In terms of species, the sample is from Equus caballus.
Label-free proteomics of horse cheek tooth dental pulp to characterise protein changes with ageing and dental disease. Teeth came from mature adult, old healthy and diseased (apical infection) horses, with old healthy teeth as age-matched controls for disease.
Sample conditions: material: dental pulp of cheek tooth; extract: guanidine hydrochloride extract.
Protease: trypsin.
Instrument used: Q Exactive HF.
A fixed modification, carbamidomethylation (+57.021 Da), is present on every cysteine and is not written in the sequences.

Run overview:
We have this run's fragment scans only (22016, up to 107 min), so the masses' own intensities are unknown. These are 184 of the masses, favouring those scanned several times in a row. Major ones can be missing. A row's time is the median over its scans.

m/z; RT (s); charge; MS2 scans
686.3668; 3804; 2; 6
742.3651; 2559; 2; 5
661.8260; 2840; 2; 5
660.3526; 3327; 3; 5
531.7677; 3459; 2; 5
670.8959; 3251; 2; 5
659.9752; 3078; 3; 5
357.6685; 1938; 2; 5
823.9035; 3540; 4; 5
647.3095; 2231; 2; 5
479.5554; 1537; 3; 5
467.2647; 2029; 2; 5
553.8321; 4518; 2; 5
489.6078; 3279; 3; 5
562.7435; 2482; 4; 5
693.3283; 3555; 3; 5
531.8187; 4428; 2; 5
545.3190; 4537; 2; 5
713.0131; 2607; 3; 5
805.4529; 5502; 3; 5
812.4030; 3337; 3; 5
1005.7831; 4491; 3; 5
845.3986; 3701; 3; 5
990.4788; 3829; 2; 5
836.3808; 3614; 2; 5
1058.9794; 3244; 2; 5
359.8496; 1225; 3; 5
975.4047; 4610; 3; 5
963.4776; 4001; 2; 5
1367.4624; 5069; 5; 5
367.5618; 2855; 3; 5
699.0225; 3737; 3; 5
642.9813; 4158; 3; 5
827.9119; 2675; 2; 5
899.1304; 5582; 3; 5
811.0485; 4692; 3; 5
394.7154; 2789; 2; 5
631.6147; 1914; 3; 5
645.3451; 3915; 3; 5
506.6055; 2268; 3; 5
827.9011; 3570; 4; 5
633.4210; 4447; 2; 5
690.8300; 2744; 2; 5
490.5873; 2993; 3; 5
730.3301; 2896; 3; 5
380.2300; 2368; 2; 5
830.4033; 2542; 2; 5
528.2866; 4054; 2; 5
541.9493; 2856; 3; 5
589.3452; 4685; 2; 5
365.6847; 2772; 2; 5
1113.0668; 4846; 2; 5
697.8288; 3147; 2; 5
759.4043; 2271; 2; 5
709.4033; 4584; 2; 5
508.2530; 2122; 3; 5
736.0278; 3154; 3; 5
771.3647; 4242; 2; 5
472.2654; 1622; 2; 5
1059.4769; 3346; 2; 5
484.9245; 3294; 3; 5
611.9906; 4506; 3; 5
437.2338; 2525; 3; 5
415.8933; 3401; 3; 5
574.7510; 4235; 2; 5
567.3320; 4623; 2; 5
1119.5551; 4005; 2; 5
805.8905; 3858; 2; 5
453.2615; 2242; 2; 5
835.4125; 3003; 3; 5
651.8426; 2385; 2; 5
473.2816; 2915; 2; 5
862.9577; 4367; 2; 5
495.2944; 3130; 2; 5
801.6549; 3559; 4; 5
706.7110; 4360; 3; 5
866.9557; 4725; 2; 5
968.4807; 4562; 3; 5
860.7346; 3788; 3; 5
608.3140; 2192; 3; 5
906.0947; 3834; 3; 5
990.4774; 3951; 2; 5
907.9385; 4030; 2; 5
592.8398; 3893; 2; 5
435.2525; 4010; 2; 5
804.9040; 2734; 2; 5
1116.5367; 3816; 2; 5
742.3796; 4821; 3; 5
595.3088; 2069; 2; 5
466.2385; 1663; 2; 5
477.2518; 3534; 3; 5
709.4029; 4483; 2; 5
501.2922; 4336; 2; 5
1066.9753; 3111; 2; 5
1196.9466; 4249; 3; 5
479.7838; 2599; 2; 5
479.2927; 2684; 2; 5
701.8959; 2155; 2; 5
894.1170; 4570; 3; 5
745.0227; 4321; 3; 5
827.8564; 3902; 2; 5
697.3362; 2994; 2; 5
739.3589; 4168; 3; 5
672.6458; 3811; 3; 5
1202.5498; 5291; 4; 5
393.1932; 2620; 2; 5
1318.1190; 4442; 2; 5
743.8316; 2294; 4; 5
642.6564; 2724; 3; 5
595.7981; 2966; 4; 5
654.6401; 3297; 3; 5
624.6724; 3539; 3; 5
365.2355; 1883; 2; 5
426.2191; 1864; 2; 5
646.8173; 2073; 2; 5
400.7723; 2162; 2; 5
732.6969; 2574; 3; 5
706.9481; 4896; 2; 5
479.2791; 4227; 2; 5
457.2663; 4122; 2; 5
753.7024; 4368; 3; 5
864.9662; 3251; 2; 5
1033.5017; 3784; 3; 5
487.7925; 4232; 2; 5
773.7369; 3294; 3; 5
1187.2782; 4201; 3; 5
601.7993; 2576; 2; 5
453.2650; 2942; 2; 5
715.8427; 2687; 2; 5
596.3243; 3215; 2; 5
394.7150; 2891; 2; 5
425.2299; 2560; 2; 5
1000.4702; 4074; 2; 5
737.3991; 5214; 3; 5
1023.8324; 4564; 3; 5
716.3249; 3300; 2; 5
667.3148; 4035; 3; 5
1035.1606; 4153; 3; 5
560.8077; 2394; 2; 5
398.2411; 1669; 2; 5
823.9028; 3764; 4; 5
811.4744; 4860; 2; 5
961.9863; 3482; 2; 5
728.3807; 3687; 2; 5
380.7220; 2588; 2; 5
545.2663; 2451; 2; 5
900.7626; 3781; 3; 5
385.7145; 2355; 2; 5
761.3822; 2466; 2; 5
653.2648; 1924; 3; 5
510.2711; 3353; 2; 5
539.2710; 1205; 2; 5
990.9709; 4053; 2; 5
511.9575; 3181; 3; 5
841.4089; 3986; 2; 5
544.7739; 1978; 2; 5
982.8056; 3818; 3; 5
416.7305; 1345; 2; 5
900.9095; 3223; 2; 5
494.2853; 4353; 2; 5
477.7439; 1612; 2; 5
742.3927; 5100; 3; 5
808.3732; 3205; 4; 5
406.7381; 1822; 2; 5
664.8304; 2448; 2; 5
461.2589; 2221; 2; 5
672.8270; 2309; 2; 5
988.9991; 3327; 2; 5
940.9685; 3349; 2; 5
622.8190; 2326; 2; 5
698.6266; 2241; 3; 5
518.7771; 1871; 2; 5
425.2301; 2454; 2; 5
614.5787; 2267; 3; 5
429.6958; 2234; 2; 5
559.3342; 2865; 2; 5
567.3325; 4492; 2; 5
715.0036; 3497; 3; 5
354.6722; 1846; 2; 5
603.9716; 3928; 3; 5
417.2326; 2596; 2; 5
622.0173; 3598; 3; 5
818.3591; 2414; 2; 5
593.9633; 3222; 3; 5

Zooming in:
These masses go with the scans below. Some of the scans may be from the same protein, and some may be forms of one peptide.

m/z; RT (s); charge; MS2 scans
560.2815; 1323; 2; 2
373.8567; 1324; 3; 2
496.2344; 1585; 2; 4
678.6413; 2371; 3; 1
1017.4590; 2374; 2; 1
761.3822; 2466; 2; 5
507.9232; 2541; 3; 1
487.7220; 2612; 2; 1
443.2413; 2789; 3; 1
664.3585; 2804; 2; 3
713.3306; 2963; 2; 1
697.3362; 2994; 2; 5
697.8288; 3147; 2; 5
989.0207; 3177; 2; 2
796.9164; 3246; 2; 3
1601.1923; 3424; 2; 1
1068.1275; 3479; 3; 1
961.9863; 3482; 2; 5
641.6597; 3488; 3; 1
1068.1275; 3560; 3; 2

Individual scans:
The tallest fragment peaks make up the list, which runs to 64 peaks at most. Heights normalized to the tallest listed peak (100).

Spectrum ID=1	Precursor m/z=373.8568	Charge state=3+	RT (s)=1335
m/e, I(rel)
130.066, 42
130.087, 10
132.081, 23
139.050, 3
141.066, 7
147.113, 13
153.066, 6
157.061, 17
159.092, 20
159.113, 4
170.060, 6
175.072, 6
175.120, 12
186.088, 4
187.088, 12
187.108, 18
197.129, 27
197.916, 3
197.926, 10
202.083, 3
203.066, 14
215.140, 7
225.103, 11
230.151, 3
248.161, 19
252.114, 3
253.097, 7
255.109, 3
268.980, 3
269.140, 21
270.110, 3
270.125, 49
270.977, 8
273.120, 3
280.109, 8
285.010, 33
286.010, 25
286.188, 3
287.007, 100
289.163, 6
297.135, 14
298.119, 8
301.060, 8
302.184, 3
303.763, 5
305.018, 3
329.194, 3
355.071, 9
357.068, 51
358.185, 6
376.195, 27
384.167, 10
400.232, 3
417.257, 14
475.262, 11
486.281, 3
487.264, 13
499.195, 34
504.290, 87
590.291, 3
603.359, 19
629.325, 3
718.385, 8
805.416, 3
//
Interpretation: QWSDVSNRK
Reliability: 0.99
From: Lactotransferrin (LTF, O77811)
Fragment assignments: 130.087 (y(1)-NH3+), 147.113 (y(1)+), 159.092 (imm W), 286.188 (y(2)-NH3+), 297.135 (b(2)-H2O+), 298.119 (b(2)-NH3+), 302.184 (y(5)++), 358.185 (internal SNR), 384.167 (b(3)-H2O+), 400.232 (y(3)-NH3+), 417.257 (y(3)+), 486.281 (y(4)-H2O+), 487.264 (y(4)-NH3+), 499.195 (b(4)-H2O+), 504.290 (y(4)+), 603.359 (y(5)+), 718.385 (y(6)+), 805.416 (y(7)+)

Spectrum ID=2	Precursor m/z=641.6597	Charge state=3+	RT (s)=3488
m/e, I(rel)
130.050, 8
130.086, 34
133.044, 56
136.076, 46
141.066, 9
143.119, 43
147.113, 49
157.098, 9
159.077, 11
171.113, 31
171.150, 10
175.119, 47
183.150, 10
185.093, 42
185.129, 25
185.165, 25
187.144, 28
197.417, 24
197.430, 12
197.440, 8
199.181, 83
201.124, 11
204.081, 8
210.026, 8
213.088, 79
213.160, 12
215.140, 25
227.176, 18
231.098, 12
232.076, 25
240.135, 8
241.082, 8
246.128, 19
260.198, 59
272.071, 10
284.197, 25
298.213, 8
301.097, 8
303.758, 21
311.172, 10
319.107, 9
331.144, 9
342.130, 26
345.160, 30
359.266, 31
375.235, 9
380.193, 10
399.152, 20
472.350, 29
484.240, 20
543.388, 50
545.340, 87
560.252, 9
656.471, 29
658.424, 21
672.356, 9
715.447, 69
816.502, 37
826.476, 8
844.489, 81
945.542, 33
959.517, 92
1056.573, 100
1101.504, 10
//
Interpretation: VACASASTTEECIALVLK
Reliability: 0.99
From: Lactotransferrin (LTF, O77811)
Fragment assignments: 130.086 (y(1)-NH3+), 133.044 (imm C(cam)), 143.119 (a(2)+), 147.113 (y(1)+), 171.113 (b(2)+), 260.198 (y(2)+), 284.197 (internal ALV), 298.213 (internal IAL), 301.097 (internal CAS-H2O), 319.107 (internal CAS), 331.144 (b(3)+), 345.160 (internal CIA), 359.266 (y(3)+), 472.350 (y(4)+), 543.388 (y(5)+), 560.252 (b(6)+), 656.471 (y(6)+), 816.502 (y(7)+), 945.542 (y(8)+), 1056.573 (y(9)-H2O+)
Probably mixed in: LLPDEGLGLSIR (2+, m/z 641.87): 175.119 (y(1)+), 227.176 (b(2)+), 375.235 (y(3)+), 545.340 (y(5)+), 658.424 (y(6)+), 715.447 (y(7)+), 844.489 (y(8)+), 959.517 (y(9)+)

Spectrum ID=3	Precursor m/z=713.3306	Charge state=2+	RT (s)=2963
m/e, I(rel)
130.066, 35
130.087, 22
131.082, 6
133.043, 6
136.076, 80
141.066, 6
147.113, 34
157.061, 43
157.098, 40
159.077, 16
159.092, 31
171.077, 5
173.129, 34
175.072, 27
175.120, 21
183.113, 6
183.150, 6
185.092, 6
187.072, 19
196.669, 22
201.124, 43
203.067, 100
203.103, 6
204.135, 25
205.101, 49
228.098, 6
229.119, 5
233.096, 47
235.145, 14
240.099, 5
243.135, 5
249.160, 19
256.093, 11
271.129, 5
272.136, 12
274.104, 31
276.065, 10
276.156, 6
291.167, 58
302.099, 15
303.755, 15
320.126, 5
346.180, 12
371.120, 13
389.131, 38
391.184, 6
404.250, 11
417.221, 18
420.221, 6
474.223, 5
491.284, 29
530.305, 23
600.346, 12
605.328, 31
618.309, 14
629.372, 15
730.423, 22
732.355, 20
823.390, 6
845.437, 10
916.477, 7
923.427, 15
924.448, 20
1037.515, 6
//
Interpretation: SDADLTW(+31.99)NSLSGK
Reliability: 0.90
From: Lactotransferrin (LTF, O77811)
Fragment assignments: 130.087 (y(1)-NH3+), 147.113 (y(1)+), 159.092 (imm W), 175.072 (a(2)+), 203.067 (b(2)+), 204.135 (y(2)+), 256.093 (b(3)-H2O+), 274.104 (b(3)+), 291.167 (y(3)+), 302.099 (internal DAD), 371.120 (b(4)-H2O+), 389.131 (b(4)+), 404.250 (y(4)+), 491.284 (y(5)+), 605.328 (y(6)+), 823.390 (y(7)+), 924.448 (y(8)+)

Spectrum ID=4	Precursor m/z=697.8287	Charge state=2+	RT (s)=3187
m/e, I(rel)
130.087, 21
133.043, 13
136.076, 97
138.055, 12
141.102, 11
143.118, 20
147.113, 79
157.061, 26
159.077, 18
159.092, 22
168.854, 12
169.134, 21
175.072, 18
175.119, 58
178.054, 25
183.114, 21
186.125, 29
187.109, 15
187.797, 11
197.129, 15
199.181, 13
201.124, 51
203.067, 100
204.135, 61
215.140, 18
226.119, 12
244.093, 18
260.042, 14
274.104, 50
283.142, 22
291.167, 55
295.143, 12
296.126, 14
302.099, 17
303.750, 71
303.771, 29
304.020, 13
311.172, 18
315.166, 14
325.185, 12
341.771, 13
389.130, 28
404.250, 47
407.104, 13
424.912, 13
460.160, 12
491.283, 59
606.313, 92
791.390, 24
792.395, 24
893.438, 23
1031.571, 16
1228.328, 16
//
Compared with scan 3, this peptide measures about 31.00 Da lighter. Recurring here: scan 3's b(2)+, b(3)+, b(4)+, y(1)+, y(2)+, y(3)+, y(4)+ and y(5)+. Shifted by that mass: scan 3's y(7)+ to 792.395, y(8)+ to 893.438.
Interpretation: SDADLTWN(+0.98)SLSGK
Reliability: 0.99
From: Lactotransferrin (LTF, O77811)
Fragment assignments: 130.087 (y(1)-NH3+), 147.113 (y(1)+), 159.092 (imm W), 175.072 (a(2)+), 183.114 (internal SL-H2O), 186.125 (y(2)-H2O+), 187.109 (y(2)-NH3+), 197.129 (internal LT-H2O), 201.124 (internal SL), 203.067 (b(2)+), 204.135 (y(2)+), 215.140 (internal LT), 274.104 (b(3)+), 291.167 (y(3)+), 295.143 (y(6)-NH3++), 302.099 (internal DAD), 389.130 (b(4)+), 404.250 (y(4)+), 491.283 (y(5)+), 606.313 (y(6)+), 792.395 (y(7)+), 893.438 (y(8)+)

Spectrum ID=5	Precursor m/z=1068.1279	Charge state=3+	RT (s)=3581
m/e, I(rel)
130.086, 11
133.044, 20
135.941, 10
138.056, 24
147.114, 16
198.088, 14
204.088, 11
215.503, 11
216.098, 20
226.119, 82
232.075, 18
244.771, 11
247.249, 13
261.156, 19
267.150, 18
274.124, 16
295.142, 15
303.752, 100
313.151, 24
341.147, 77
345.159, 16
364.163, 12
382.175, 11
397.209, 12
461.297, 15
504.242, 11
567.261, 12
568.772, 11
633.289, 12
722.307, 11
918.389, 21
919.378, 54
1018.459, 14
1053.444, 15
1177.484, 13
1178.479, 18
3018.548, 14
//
Interpretation: FFSQSCAPGADPQSSLCALCVGNN(+0.98)ENENK
Reliability: 0.55
Could also be: FFSQSCAPGADPQSSLCALCVGN(+0.98)NENENK (prob. 0.35)
The site of the modification is ambiguous.
From: Lactotransferrin (LTF, O77811)
Fragment assignments for the first candidate: 130.086 (y(1)-NH3+), 133.044 (imm C(cam)), 147.114 (y(1)+), 226.119 (internal APG), 261.156 (y(2)+), 267.150 (a(2)+), 295.142 (b(2)+), 313.151 (internal PQS), 341.147 (internal DPQ), 345.159 (internal LCA), 364.163 (b(3)-H2O+), 382.175 (b(3)+), 504.242 (y(4)+), 633.289 (y(5)+), 919.378 (y(8)+), 1018.459 (y(9)+), 1053.444 (b(10)+), 1178.479 (y(10)+)

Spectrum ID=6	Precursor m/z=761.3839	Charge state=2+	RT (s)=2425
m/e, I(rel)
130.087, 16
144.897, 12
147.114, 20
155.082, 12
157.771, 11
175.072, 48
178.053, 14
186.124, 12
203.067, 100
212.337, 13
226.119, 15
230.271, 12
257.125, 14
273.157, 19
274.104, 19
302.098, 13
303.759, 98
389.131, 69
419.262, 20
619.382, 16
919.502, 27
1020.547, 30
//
Compared with scan 3, the neutral mass is about 96.11 Da heavier. The peaks in common include that scan's b(2)+, b(3)+, b(4)+ and y(1)+. Shifted by that mass: scan 3's y(7)+ to 919.502 (y(8)+ here), y(8)+ to 1020.547 (y(9)+ here).
Interpretation: SDADLTWNSLSGKK
Reliability: 0.99
From: Lactotransferrin (LTF, O77811)
Fragment assignments: 130.087 (y(1)-NH3+), 147.114 (y(1)+), 175.072 (a(2)+), 186.124 (internal GK), 203.067 (b(2)+), 273.157 (internal SGK), 274.104 (b(3)+), 302.098 (internal DAD), 389.131 (b(4)+), 419.262 (y(4)+), 619.382 (y(6)+), 919.502 (y(8)+), 1020.547 (y(9)+)

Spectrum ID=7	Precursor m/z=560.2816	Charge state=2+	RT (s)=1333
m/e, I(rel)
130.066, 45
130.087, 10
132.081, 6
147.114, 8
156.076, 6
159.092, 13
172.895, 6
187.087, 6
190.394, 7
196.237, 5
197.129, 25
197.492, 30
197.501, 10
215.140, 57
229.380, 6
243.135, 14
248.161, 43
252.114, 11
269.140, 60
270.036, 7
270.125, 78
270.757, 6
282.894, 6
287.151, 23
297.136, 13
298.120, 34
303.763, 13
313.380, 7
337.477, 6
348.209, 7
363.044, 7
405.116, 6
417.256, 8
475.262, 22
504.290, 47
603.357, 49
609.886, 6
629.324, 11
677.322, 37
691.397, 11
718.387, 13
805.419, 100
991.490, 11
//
Same neutral mass as scan 1, in a different charge state and at about the same time. The peaks in common include that scan's y(1)+, y(3)+, y(4)+, y(5)+, y(6)+ and y(7)+.
Interpretation: QWSDVSNRK
Reliability: 0.99
From: Lactotransferrin (LTF, O77811)
Fragment assignments: 130.087 (y(1)-NH3+), 147.114 (y(1)+), 159.092 (imm W), 287.151 (a(2)+), 297.136 (b(2)-H2O+), 298.120 (b(2)-NH3+), 417.256 (y(3)+), 504.290 (y(4)+), 603.357 (y(5)+), 718.387 (y(6)+), 805.419 (y(7)+), 991.490 (y(8)+)

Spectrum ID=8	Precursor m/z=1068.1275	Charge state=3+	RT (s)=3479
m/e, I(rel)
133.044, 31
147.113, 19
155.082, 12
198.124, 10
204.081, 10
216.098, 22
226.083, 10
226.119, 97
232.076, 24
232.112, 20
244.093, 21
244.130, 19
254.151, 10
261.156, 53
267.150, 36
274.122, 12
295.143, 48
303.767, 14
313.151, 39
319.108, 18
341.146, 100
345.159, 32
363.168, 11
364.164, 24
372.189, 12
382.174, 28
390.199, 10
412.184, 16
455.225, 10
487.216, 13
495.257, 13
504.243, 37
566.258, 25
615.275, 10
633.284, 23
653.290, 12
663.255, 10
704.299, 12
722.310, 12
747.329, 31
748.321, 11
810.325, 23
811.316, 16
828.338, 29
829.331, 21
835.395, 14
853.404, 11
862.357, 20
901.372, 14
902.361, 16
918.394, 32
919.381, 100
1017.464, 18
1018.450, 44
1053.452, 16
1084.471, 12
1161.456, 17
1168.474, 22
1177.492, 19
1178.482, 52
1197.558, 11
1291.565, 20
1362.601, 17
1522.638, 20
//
Interpretation: FFSQSCAPGADPQSSLCALCVGN(+0.98)NENENK
Reliability: 0.70
Could also be: FFSQSCAPGADPQSSLCALCVGNN(+0.98)ENENK (prob. 0.30)
The site of the modification is ambiguous.
From: Lactotransferrin (LTF, O77811)
Fragment assignments for the first candidate: 133.044 (imm C(cam)), 147.113 (y(1)+), 155.082 (internal PG), 198.124 (internal PQ-CO), 204.081 (internal CA-CO), 216.098 (internal SQ), 226.083 (internal NE-H2O), 226.119 (internal PQ), 232.076 (internal CA), 244.093 (internal NE), 244.130 (y(2)-NH3+), 261.156 (y(2)+), 267.150 (a(2)+), 274.122 (internal LC), 295.143 (b(2)+), 313.151 (internal PQS), 319.108 (internal SCA), 341.146 (internal DPQ), 345.159 (internal LCA), 363.168 (internal FSQ), 364.164 (b(3)-H2O+), 372.189 (y(3)-H2O+), 382.174 (b(3)+), 390.199 (y(3)+), 412.184 (internal ADPQ), 487.216 (y(4)-NH3+), 504.243 (y(4)+), 566.258 (internal PGADPQ), 615.275 (y(5)-H2O+), 633.284 (y(5)+), 747.329 (y(6)+), 810.325 (b(7)-H2O+), 811.316 (b(7)-NH3+), 828.338 (b(7)+), 862.357 (y(7)+), 901.372 (y(8)-H2O+), 902.361 (y(8)-NH3+), 919.381 (y(8)+), 1018.450 (y(9)+), 1053.452 (b(10)+), 1161.456 (y(10)-NH3+), 1168.474 (b(11)+), 1178.482 (y(10)+), 1291.565 (y(11)+), 1362.601 (y(12)+), 1522.638 (y(13)+)

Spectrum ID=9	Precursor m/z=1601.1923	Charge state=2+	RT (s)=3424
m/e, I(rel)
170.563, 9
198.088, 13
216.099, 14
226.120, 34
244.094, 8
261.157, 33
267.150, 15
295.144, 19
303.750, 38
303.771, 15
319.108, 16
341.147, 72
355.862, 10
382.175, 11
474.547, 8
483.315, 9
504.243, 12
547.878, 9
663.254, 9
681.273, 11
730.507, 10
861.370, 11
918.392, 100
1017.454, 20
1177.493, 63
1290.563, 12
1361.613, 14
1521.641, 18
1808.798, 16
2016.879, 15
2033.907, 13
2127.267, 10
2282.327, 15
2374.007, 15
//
Interpretation: FFSQSCAPGADPQSSLCALCVGNNENENK
Reliability: 0.99
From: Lactotransferrin (LTF, O77811)
Fragment assignments: 198.088 (internal SQ-H2O), 216.099 (internal SQ), 226.120 (internal PQ), 244.094 (internal NE), 261.157 (y(2)+), 267.150 (a(2)+), 295.144 (b(2)+), 319.108 (internal SCA), 341.147 (internal DPQ), 382.175 (b(3)+), 504.243 (y(4)+), 861.370 (y(7)+), 918.392 (y(8)+), 1017.454 (y(9)+), 1177.493 (y(10)+), 1290.563 (y(11)+), 1361.613 (y(12)+), 1521.641 (y(13)+), 1808.798 (y(16)+), 2016.879 (y(18)-NH3+), 2033.907 (y(18)+), 2374.007 (y(22)+)

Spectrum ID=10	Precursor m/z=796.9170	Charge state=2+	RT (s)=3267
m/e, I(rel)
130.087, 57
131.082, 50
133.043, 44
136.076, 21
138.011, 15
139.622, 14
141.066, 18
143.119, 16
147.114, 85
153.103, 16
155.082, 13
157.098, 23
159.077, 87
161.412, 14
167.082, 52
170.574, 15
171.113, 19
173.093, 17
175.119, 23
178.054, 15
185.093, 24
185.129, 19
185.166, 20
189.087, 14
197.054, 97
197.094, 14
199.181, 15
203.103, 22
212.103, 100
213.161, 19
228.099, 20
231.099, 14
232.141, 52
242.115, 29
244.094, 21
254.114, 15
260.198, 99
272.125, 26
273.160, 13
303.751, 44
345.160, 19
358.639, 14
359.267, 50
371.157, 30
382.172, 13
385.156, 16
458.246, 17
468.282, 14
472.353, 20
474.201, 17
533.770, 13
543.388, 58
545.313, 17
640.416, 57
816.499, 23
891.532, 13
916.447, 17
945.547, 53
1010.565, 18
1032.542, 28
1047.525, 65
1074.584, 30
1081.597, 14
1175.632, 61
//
Against scan 2, the neutral mass is about 330.14 Da lighter. Shared peaks include scan 2's y(1)+, y(2)+, y(3)+, y(4)+, y(5)+, y(7)+ and y(8)+.
Interpretation: ASASTTEECIALVLK
Reliability: 0.99
From: Lactotransferrin (LTF, O77811)
Fragment assignments: 130.087 (y(1)-NH3+), 131.082 (a(2)+), 133.043 (imm C(cam)), 141.066 (b(2)-H2O+), 147.114 (y(1)+), 159.077 (b(2)+), 185.093 (internal TT-H2O), 185.129 (internal IA), 185.166 (internal LV-CO), 189.087 (internal ST), 203.103 (internal TT), 212.103 (b(3)-H2O+), 213.161 (internal LV), 231.099 (internal TE), 260.198 (y(2)+), 345.160 (internal CIA), 359.267 (y(3)+), 458.246 (internal CIAL), 472.353 (y(4)+), 474.201 (internal ECIA), 543.388 (y(5)+), 816.499 (y(7)+), 945.547 (y(8)+), 1074.584 (y(9)+), 1175.632 (y(10)+)

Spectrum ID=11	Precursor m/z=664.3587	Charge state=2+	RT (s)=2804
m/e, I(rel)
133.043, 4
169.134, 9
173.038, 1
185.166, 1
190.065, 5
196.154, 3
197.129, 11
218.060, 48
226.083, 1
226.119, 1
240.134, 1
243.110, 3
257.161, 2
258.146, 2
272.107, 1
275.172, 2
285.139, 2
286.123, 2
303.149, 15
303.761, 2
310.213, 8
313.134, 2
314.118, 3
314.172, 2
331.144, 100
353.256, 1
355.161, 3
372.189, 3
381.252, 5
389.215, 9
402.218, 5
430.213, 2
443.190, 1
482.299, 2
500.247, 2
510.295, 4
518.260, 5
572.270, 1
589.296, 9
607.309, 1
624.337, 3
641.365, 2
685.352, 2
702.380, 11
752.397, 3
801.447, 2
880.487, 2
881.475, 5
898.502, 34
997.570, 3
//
Interpretation: CGLVPVLAENQK
Reliability: 0.99
From: Lactotransferrin (LTF, O77811)
Fragment assignments: 133.043 (a(1)+), 169.134 (internal VP-CO), 190.065 (a(2)+), 197.129 (internal VP), 218.060 (b(2)+), 243.110 (internal NQ), 257.161 (y(2)-H2O+), 258.146 (y(2)-NH3+), 275.172 (y(2)+), 303.149 (a(3)+), 310.213 (internal LVP), 313.134 (b(3)-H2O+), 314.172 (internal LAE), 331.144 (b(3)+), 372.189 (y(3)-NH3+), 381.252 (internal PVLA), 389.215 (y(3)+), 402.218 (a(4)+), 430.213 (b(4)+), 443.190 (internal AENQ), 500.247 (y(4)-H2O+), 510.295 (internal PVLAE), 518.260 (y(4)+), 572.270 (y(5)-NH3+), 589.296 (y(5)+), 624.337 (internal PVLAEN), 685.352 (y(6)-NH3+), 702.380 (y(6)+), 801.447 (y(7)+), 880.487 (y(8)-H2O+), 881.475 (y(8)-NH3+), 898.502 (y(8)+), 997.570 (y(9)+)

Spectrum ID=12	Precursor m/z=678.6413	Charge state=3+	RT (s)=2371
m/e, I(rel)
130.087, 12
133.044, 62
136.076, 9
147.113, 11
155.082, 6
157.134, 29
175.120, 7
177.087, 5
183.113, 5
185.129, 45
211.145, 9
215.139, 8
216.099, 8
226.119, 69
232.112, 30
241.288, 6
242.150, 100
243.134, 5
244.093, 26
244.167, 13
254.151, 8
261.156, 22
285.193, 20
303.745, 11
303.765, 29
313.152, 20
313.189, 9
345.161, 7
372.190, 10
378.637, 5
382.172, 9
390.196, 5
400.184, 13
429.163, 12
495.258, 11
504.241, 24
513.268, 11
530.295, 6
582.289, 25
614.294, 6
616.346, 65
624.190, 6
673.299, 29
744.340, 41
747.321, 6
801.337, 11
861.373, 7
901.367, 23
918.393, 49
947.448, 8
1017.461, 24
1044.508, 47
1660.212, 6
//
Compared with scan 9, this peptide measures about 1167.47 Da lighter. Shared peaks include scan 9's y(2)+, y(4)+, y(7)+ and y(8)+.
Interpretation: PQSSLCALCVGNNENENK
Reliability: 0.99
From: Lactotransferrin (LTF, O77811)
Fragment assignments: 130.087 (y(1)-NH3+), 133.044 (imm C(cam)), 147.113 (y(1)+), 226.119 (b(2)+), 261.156 (y(2)+), 313.152 (b(3)+), 345.161 (internal LCA), 372.190 (y(3)-H2O+), 382.172 (b(4)-H2O+), 390.196 (y(3)+), 400.184 (b(4)+), 495.258 (b(5)-H2O+), 504.241 (y(4)+), 513.268 (b(5)+), 673.299 (b(6)+), 744.340 (b(7)+), 861.373 (y(7)+), 901.367 (y(8)-NH3+), 918.393 (y(8)+), 1017.461 (b(9)+)

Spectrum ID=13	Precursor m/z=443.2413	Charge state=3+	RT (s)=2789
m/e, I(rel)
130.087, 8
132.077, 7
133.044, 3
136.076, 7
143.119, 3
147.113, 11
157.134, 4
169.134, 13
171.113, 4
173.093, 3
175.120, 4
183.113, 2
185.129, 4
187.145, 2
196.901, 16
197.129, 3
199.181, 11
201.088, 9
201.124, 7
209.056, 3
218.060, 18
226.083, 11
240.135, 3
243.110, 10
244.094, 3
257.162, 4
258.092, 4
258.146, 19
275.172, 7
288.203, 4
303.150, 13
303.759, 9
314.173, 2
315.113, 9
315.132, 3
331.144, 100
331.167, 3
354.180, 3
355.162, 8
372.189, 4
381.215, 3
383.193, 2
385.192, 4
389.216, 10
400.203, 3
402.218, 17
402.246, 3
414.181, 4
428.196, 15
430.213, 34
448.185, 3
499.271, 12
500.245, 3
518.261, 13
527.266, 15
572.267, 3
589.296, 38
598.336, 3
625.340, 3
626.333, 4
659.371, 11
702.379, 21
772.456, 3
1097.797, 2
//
Same neutral mass as scan 11, in a different charge state and at about the same time. The peaks in common include that scan's b(2)+, b(3)+, b(4)+, y(2)+, y(3)+, y(4)+, y(5)+ and y(6)+.
Interpretation: CGLVPVLAENQK
Reliability: 0.99
From: Lactotransferrin (LTF, O77811)
Fragment assignments: 130.087 (y(1)-NH3+), 133.044 (a(1)+), 143.119 (internal GL-CO), 147.113 (y(1)+), 157.134 (internal LA-CO), 169.134 (internal VP-CO), 171.113 (internal GL), 173.093 (internal AE-CO), 185.129 (internal LA), 197.129 (internal VP), 201.088 (internal AE), 218.060 (b(2)+), 226.083 (internal EN-H2O), 243.110 (internal NQ), 244.094 (internal EN), 257.162 (y(2)-H2O+), 258.146 (y(2)-NH3+), 275.172 (y(2)+), 303.150 (a(3)+), 314.173 (internal LAE), 315.132 (internal AEN), 331.144 (b(3)+), 372.189 (y(3)-NH3+), 389.216 (y(3)+), 402.218 (a(4)+), 430.213 (b(4)+), 499.271 (a(5)+), 500.245 (y(4)-H2O+), 518.261 (y(4)+), 527.266 (b(5)+), 572.267 (y(5)-NH3+), 589.296 (y(5)+), 598.336 (a(6)+), 626.333 (b(6)+), 702.379 (y(6)+)

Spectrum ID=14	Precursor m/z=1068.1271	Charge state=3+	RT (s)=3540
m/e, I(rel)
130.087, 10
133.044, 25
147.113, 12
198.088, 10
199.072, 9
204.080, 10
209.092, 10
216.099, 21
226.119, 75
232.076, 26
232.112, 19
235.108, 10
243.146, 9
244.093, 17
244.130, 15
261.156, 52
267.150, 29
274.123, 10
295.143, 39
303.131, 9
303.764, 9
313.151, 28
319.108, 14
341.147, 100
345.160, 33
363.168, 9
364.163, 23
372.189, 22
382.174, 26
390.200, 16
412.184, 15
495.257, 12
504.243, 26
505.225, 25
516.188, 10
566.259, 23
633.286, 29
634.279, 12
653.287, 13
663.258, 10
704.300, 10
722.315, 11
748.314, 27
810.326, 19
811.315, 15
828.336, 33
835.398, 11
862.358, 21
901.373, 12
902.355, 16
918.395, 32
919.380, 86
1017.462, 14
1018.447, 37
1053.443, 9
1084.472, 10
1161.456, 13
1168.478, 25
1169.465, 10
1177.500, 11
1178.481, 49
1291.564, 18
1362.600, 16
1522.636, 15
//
Compared with scan 9, the neutral mass is about 0.99 Da heavier. The peaks in common include scan 9's b(2)+, b(3)+, y(2)+ and y(4)+. Moved by the same mass: scan 9's y(7)+ to 862.358, y(8)+ to 919.380, y(9)+ to 1018.447, y(10)+ to 1178.481, y(11)+ to 1291.564.
Interpretation: FFSQSCAPGADPQSSLCALCVGNN(+0.98)ENENK
Reliability: 0.80
Could also be: FFSQSCAPGADPQSSLCALCVGNNEN(+0.98)ENK (prob. 0.15)
The site of the modification is ambiguous.
From: Lactotransferrin (LTF, O77811)
Fragment assignments for the first candidate: 130.087 (y(1)-NH3+), 133.044 (imm C(cam)), 147.113 (y(1)+), 198.088 (internal SQ-H2O), 204.080 (internal CA-CO), 216.099 (internal SQ), 226.119 (internal PQ), 232.076 (internal CA), 235.108 (internal FS), 243.146 (y(2)-H2O+), 244.093 (internal EN), 244.130 (y(2)-NH3+), 261.156 (y(2)+), 267.150 (a(2)+), 274.123 (internal LC), 295.143 (b(2)+), 303.131 (internal SQS), 313.151 (internal PQS), 319.108 (internal SCA), 341.147 (internal DPQ), 345.160 (internal LCA), 363.168 (internal FSQ), 364.163 (b(3)-H2O+), 372.189 (y(3)-H2O+), 382.174 (b(3)+), 390.200 (y(3)+), 412.184 (internal ADPQ), 504.243 (y(4)+), 566.259 (internal PGADPQ), 633.286 (y(5)+), 748.314 (y(6)+), 810.326 (b(7)-H2O+), 811.315 (b(7)-NH3+), 828.336 (b(7)+), 862.358 (y(7)+), 901.373 (y(8)-H2O+), 902.355 (y(8)-NH3+), 919.380 (y(8)+), 1018.447 (y(9)+), 1053.443 (b(10)+), 1161.456 (y(10)-NH3+), 1168.478 (b(11)+), 1178.481 (y(10)+), 1291.564 (y(11)+), 1362.600 (y(12)+), 1522.636 (y(13)+)

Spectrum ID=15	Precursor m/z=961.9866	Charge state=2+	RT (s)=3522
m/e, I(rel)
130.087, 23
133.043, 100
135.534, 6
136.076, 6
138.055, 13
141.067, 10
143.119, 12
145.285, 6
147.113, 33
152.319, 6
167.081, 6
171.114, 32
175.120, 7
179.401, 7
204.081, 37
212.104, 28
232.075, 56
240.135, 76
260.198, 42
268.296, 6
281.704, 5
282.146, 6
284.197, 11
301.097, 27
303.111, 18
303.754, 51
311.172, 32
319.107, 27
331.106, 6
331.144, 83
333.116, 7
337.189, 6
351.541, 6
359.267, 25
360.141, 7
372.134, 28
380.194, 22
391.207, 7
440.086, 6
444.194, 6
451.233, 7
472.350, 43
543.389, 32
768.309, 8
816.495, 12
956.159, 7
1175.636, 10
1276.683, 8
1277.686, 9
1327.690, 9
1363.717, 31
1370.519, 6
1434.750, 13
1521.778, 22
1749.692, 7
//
The same neutral mass as scan 2, in a different charge state. Recurring here: scan 2's b(2)+, b(3)+, y(1)+, y(2)+, y(3)+, y(4)+, y(5)+ and y(7)+.
Interpretation: VACASASTTEECIALVLK
Reliability: 0.99
From: Lactotransferrin (LTF, O77811)
Fragment assignments: 130.087 (y(1)-NH3+), 133.043 (imm C(cam)), 143.119 (a(2)+), 147.113 (y(1)+), 171.114 (b(2)+), 260.198 (y(2)+), 284.197 (internal ALV), 301.097 (internal CAS-H2O), 303.111 (internal ACA), 319.107 (internal CAS), 331.144 (b(3)+), 359.267 (y(3)+), 360.141 (internal TEE), 472.350 (y(4)+), 543.389 (y(5)+), 816.495 (y(7)+), 1175.636 (y(10)+), 1276.683 (y(11)+), 1277.686 (y(11)+ iso1), 1363.717 (y(12)+), 1434.750 (y(13)+), 1521.778 (y(14)+)

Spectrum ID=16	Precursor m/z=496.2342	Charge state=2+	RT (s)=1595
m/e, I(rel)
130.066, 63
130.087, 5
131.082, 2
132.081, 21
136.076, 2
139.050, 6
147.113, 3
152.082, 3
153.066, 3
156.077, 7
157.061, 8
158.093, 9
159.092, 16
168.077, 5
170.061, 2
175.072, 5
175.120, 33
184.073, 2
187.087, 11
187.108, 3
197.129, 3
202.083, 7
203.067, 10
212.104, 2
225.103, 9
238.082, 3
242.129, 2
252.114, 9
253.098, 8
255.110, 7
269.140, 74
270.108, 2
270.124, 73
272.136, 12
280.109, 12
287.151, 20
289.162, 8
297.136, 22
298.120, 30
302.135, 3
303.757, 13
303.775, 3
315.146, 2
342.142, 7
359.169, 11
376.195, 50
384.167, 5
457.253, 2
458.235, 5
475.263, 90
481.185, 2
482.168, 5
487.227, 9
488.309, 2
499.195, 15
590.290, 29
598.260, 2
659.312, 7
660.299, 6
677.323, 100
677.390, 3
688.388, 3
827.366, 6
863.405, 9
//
Compared with scan 1, this peptide measures about 128.09 Da lighter. Shifted by that mass: scan 1's y(3)+ to 289.162 (y(2)+ here), y(4)+ to 376.195 (y(3)+ here), y(5)+ to 475.263 (y(4)+ here), y(6)+ to 590.290 (y(5)+ here), y(7)+ to 677.323 (y(6)+ here).
Interpretation: QWSDVSNR
Reliability: 0.99
From: Lactotransferrin (LTF, O77811)
Fragment assignments: 158.093 (y(1)-NH3+), 159.092 (imm W), 175.072 (internal SD-CO), 175.120 (y(1)+), 184.073 (internal SN-H2O), 187.108 (internal VS), 202.083 (internal SN), 203.067 (internal SD), 272.136 (y(2)-NH3+), 287.151 (a(2)+), 289.162 (y(2)+), 297.136 (b(2)-H2O+), 298.120 (b(2)-NH3+), 302.135 (internal SDV), 315.146 (b(2)+), 359.169 (y(3)-NH3+), 376.195 (y(3)+), 384.167 (b(3)-H2O+), 457.253 (y(4)-H2O+), 458.235 (y(4)-NH3+), 475.263 (y(4)+), 487.227 (parent-H2O++), 499.195 (b(4)-H2O+), 590.290 (y(5)+), 598.260 (b(5)-H2O+), 659.312 (y(6)-H2O+), 660.299 (y(6)-NH3+), 677.323 (y(6)+), 863.405 (y(7)+)

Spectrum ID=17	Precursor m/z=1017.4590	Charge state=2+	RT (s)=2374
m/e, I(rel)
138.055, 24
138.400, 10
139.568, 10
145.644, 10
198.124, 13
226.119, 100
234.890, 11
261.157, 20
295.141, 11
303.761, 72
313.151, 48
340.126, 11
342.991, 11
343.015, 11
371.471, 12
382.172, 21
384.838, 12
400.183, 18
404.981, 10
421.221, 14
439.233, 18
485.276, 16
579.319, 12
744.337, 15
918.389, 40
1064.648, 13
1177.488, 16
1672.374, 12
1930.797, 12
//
The same neutral mass as scan 12, at another charge and at about the same time. Recurring here: scan 12's b(2)+, b(3)+, b(4)+, b(7)+, y(2)+ and y(8)+.
Interpretation: PQSSLCALCVGNNENENK
Reliability: 0.90
From: Lactotransferrin (LTF, O77811)
Fragment assignments: 198.124 (a(2)+), 226.119 (b(2)+), 261.157 (y(2)+), 295.141 (b(3)-H2O+), 313.151 (b(3)+), 382.172 (b(4)-H2O+), 400.183 (b(4)+), 744.337 (b(7)+), 918.389 (y(8)+), 1177.488 (y(10)+)

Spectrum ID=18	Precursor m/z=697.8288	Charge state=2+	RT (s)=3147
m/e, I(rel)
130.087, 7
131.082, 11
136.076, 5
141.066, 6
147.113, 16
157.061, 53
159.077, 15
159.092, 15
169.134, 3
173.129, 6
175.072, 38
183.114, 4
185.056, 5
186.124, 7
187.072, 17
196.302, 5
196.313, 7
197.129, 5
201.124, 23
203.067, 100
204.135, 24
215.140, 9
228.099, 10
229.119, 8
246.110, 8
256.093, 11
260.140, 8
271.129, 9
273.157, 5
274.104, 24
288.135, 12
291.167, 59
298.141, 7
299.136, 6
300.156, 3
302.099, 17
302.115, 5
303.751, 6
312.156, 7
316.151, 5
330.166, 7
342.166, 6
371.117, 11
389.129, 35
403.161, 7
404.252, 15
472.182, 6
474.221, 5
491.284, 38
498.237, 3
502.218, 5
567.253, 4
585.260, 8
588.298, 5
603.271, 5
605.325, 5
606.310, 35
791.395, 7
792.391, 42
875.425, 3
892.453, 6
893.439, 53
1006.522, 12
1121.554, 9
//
The same precursor as scan 4. Recurring here: scan 4's y(1)+, y(2)+, y(3)+, y(4)+, y(5)+, y(6)+, y(7)+ and y(8)+.
Interpretation: SDADLTWN(+0.98)SLSGK
Reliability: 0.99
From: Lactotransferrin (LTF, O77811)
Fragment assignments: 130.087 (y(1)-NH3+), 147.113 (y(1)+), 159.077 (internal DA-CO), 159.092 (imm W), 173.129 (internal SL-CO), 175.072 (a(2)+), 183.114 (internal SL-H2O), 185.056 (b(2)-H2O+), 186.124 (y(2)-H2O+), 187.072 (internal DA), 197.129 (internal LT-H2O), 201.124 (internal SL), 203.067 (b(2)+), 204.135 (y(2)+), 215.140 (internal LT), 229.119 (internal DL), 246.110 (a(3)+), 256.093 (b(3)-H2O+), 260.140 (internal TW-CO), 273.157 (y(3)-H2O+), 274.104 (b(3)+), 288.135 (internal TW), 291.167 (y(3)+), 298.141 (internal N(+0.98)SL-H2O), 300.156 (internal ADL), 302.099 (internal DAD), 302.115 (internal WN(+0.98)), 312.156 (internal DLT-H2O), 316.151 (internal N(+0.98)SL), 330.166 (internal DLT), 371.117 (b(4)-H2O+), 389.129 (b(4)+), 403.161 (internal TWN(+0.98)), 404.252 (y(4)+), 474.221 (a(5)+), 491.284 (y(5)+), 502.218 (b(5)+), 588.298 (y(6)-H2O+), 606.310 (y(6)+), 792.391 (y(7)+), 875.425 (y(8)-H2O+), 893.439 (y(8)+), 1006.522 (y(9)+), 1121.554 (y(10)+)

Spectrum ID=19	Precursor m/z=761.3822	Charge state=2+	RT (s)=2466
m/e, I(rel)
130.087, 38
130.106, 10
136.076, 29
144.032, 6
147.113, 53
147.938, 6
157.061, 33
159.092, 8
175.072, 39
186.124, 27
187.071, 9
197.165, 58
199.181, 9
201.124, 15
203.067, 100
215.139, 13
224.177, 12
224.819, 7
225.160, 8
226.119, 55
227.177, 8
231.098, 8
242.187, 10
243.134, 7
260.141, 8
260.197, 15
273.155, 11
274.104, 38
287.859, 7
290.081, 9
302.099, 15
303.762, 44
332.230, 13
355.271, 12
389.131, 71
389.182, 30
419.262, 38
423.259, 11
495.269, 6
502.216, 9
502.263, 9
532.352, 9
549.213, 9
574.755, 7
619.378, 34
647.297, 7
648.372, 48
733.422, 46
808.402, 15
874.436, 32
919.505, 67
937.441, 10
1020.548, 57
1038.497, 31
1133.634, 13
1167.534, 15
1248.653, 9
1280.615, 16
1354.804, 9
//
Same precursor as scan 6. Recurring here: that scan's b(2)+, b(3)+, b(4)+, y(1)+, y(4)+, y(6)+, y(8)+ and y(9)+.
Interpretation: SDADLTWNSLSGKK
Reliability: 0.99
From: Lactotransferrin (LTF, O77811)
Fragment assignments: 130.087 (y(1)-NH3+), 147.113 (y(1)+), 159.092 (imm W), 175.072 (a(2)+), 186.124 (internal GK), 187.071 (internal DA), 201.124 (internal SL), 203.067 (b(2)+), 215.139 (internal LT), 273.155 (internal SGK), 274.104 (b(3)+), 302.099 (internal DAD), 332.230 (y(3)+), 389.131 (b(4)+), 419.262 (y(4)+), 502.216 (b(5)+), 502.263 (y(9)-NH3++), 532.352 (y(5)+), 619.378 (y(6)+), 733.422 (y(7)+), 919.505 (y(8)+), 1020.548 (y(9)+), 1133.634 (y(10)+), 1248.653 (y(11)+)

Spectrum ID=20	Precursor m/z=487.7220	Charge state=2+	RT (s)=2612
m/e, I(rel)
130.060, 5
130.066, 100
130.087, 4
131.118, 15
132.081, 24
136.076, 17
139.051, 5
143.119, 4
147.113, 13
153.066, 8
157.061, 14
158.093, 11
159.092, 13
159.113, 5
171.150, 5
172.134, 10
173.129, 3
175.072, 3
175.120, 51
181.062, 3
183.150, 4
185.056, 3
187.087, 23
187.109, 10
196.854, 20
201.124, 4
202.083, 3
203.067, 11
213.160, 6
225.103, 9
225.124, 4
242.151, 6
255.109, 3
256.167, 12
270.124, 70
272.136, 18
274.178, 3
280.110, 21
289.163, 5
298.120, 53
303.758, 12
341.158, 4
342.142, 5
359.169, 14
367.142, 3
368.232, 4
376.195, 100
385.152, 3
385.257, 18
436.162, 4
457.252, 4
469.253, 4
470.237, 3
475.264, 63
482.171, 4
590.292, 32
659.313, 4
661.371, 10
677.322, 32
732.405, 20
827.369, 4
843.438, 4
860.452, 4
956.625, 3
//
Against scan 16, this peptide measures about 17.02 Da lighter. Recurring here: scan 16's y(1)+, y(2)+, y(3)+, y(4)+, y(5)+ and y(6)+. Moved by the same mass: scan 16's b(2)+ to 298.120.
Interpretation: (-17.03)-QWSDVSNR
Reliability: 0.99
From: Lactotransferrin (LTF, O77811)
Fragment assignments: 158.093 (y(1)-NH3+), 159.092 (imm W), 159.113 (internal VS-CO), 175.072 (internal SD-CO), 175.120 (y(1)+), 185.056 (internal SD-H2O), 187.109 (internal VS), 202.083 (internal SN), 203.067 (internal SD), 270.124 (a(2)+), 272.136 (y(2)-NH3+), 280.110 (b(2)-H2O+), 289.163 (y(2)+), 298.120 (b(2)+), 359.169 (y(3)-NH3+), 367.142 (b(3)-H2O+), 376.195 (y(3)+), 385.152 (b(3)+), 457.252 (y(4)-H2O+), 475.264 (y(4)+), 482.171 (b(4)-H2O+), 590.292 (y(5)+), 659.313 (y(6)-H2O+), 677.322 (y(6)+)

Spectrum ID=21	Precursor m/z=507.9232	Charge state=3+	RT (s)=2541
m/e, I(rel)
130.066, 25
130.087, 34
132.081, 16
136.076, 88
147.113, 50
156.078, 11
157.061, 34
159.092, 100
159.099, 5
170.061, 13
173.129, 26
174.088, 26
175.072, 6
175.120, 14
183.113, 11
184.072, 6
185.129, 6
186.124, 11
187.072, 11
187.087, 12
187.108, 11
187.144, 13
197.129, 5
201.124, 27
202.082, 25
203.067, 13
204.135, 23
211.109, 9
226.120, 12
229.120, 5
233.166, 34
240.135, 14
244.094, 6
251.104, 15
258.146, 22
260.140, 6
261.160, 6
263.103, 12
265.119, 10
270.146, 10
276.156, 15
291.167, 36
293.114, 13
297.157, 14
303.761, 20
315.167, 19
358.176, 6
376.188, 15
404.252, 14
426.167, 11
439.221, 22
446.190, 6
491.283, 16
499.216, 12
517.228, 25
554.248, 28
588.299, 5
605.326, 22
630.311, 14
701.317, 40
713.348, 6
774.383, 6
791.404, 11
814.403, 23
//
Against scan 3, the neutral mass is about 96.10 Da heavier. Shared peaks include that scan's y(1)+, y(2)+, y(3)+, y(4)+, y(5)+ and y(6)+.
Interpretation: KSDADLTWNSLSGK
Reliability: 0.99
From: Lactotransferrin (LTF, O77811)
Fragment assignments: 130.087 (y(1)-NH3+), 147.113 (y(1)+), 159.092 (imm W), 186.124 (y(2)-H2O+), 187.108 (y(2)-NH3+), 204.135 (y(2)+), 240.135 (internal LSG-H2O), 258.146 (internal LSG), 291.167 (y(3)+), 297.157 (internal NSL-H2O), 315.167 (internal NSL), 404.252 (y(4)+), 491.283 (y(5)+), 499.216 (b(5)-H2O+), 517.228 (b(5)+), 588.299 (y(6)-NH3+), 605.326 (y(6)+), 630.311 (b(6)+), 713.348 (b(7)-H2O+), 774.383 (y(7)-NH3+), 791.404 (y(7)+)

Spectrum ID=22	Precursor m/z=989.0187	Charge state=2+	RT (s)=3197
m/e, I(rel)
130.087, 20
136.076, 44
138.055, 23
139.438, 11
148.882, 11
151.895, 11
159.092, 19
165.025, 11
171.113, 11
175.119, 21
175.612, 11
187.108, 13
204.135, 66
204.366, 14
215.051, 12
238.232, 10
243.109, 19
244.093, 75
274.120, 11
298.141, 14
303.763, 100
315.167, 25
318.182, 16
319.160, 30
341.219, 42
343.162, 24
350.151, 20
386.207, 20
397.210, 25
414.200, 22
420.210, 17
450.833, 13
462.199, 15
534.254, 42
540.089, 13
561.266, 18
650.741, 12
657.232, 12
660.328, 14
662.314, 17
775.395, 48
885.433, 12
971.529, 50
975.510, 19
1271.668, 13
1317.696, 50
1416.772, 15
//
Interpretation: AGDVAFVKDVTVLQNTDGK
Reliability: 0.99
From: Lactotransferrin (LTF, O77811)
Fragment assignments: 130.087 (y(1)-NH3+), 171.113 (internal VA), 187.108 (y(2)-NH3+), 204.135 (y(2)+), 243.109 (internal QN), 244.093 (b(3)+), 315.167 (a(4)+), 318.182 (internal VAF), 319.160 (y(3)+), 341.219 (internal VLQ), 343.162 (b(4)+), 414.200 (b(5)+), 420.210 (y(4)+), 534.254 (y(5)+), 561.266 (b(6)+), 662.314 (y(6)+), 775.395 (y(7)+), 975.510 (y(9)+), 1317.696 (y(12)+), 1416.772 (y(13)+)

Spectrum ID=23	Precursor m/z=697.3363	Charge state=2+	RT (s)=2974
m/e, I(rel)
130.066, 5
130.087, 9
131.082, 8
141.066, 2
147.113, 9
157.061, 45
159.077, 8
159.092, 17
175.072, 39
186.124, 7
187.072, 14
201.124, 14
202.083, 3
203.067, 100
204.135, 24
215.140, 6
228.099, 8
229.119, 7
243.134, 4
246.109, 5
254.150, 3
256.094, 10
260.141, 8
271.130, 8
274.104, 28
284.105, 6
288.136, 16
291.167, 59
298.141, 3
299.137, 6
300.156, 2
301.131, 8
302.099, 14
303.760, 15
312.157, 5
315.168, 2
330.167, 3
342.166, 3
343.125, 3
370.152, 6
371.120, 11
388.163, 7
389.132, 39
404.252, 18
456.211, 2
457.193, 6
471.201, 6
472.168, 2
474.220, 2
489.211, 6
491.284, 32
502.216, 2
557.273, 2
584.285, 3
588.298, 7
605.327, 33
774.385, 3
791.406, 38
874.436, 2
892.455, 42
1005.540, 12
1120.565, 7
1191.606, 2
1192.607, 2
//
Compared with scan 4, this peptide measures about 0.98 Da lighter. Recurring here: that scan's b(2)+, b(3)+, b(4)+, y(1)+, y(2)+, y(3)+, y(4)+ and y(5)+. Moved by the same mass: that scan's y(6)+ to 605.327, y(7)+ to 791.406, y(8)+ to 892.455.
Interpretation: SDADLTWNSLSGK
Reliability: 0.99
From: Lactotransferrin (LTF, O77811)
Fragment assignments: 130.087 (y(1)-NH3+), 147.113 (y(1)+), 159.077 (internal DA-CO), 159.092 (imm W), 175.072 (a(2)+), 186.124 (y(2)-H2O+), 187.072 (internal DA), 201.124 (internal SL), 202.083 (internal NS), 203.067 (b(2)+), 204.135 (y(2)+), 215.140 (internal LT), 229.119 (internal DL), 246.109 (a(3)+), 256.094 (b(3)-H2O+), 260.141 (internal TW-CO), 274.104 (b(3)+), 288.136 (internal TW), 291.167 (y(3)+), 300.156 (internal ADL), 301.131 (internal WN), 302.099 (internal DAD), 312.157 (internal DLT-H2O), 315.168 (internal NSL), 330.167 (internal DLT), 370.152 (internal WNS-H2O), 371.120 (b(4)-H2O+), 388.163 (internal WNS), 389.132 (b(4)+), 404.252 (y(4)+), 474.220 (a(5)+), 489.211 (internal TWNS), 491.284 (y(5)+), 502.216 (b(5)+), 588.298 (y(6)-NH3+), 605.327 (y(6)+), 774.385 (y(7)-NH3+), 791.406 (y(7)+), 892.455 (y(8)+), 1005.540 (y(9)+), 1120.565 (y(10)+), 1191.606 (y(11)+), 1192.607 (y(11)+ iso1)

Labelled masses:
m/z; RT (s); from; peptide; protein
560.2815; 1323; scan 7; QWSDVSNRK; LTF
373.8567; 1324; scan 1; QWSDVSNRK; LTF
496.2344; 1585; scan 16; QWSDVSNR; LTF
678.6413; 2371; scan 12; PQSSLCALCVGNNENENK; LTF
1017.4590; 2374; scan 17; PQSSLCALCVGNNENENK; LTF
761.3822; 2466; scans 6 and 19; SDADLTWNSLSGKK; LTF
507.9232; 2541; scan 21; KSDADLTWNSLSGK; LTF
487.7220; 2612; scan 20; (-17.03)-QWSDVSNR; LTF
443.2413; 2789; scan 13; CGLVPVLAENQK; LTF
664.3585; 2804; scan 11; CGLVPVLAENQK; LTF
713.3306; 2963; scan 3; SDADLTW(+31.99)NSLSGK; LTF
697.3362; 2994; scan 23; SDADLTWNSLSGK; LTF
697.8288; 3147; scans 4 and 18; SDADLTWN(+0.98)SLSGK; LTF
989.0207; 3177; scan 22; AGDVAFVKDVTVLQNTDGK; LTF
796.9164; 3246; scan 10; ASASTTEECIALVLK; LTF
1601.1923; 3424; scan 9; FFSQSCAPGADPQSSLCALCVGNNENENK; LTF
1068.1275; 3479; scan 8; FFSQSCAPGADPQSSLCALCVGN(+0.98)NENENK (site uncertain); LTF
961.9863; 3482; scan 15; VACASASTTEECIALVLK; LTF
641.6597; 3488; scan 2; VACASASTTEECIALVLK; LTF
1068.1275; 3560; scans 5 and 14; FFSQSCAPGADPQSSLCALCVGNN(+0.98)ENENK (site uncertain); LTF

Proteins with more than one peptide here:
- Scans 1, 2, 3, 4, 5, 6, 7, 8, 9, 10, 11, 12, 13, 14, 15, 16, 17, 18, 19, 20, 21, 22 and 23: 11 peptides of Lactotransferrin (LTF, O77811). These scans cover residues 366-392, 411-422, 447-461, 492-520 and 543-561 of its 695 residues.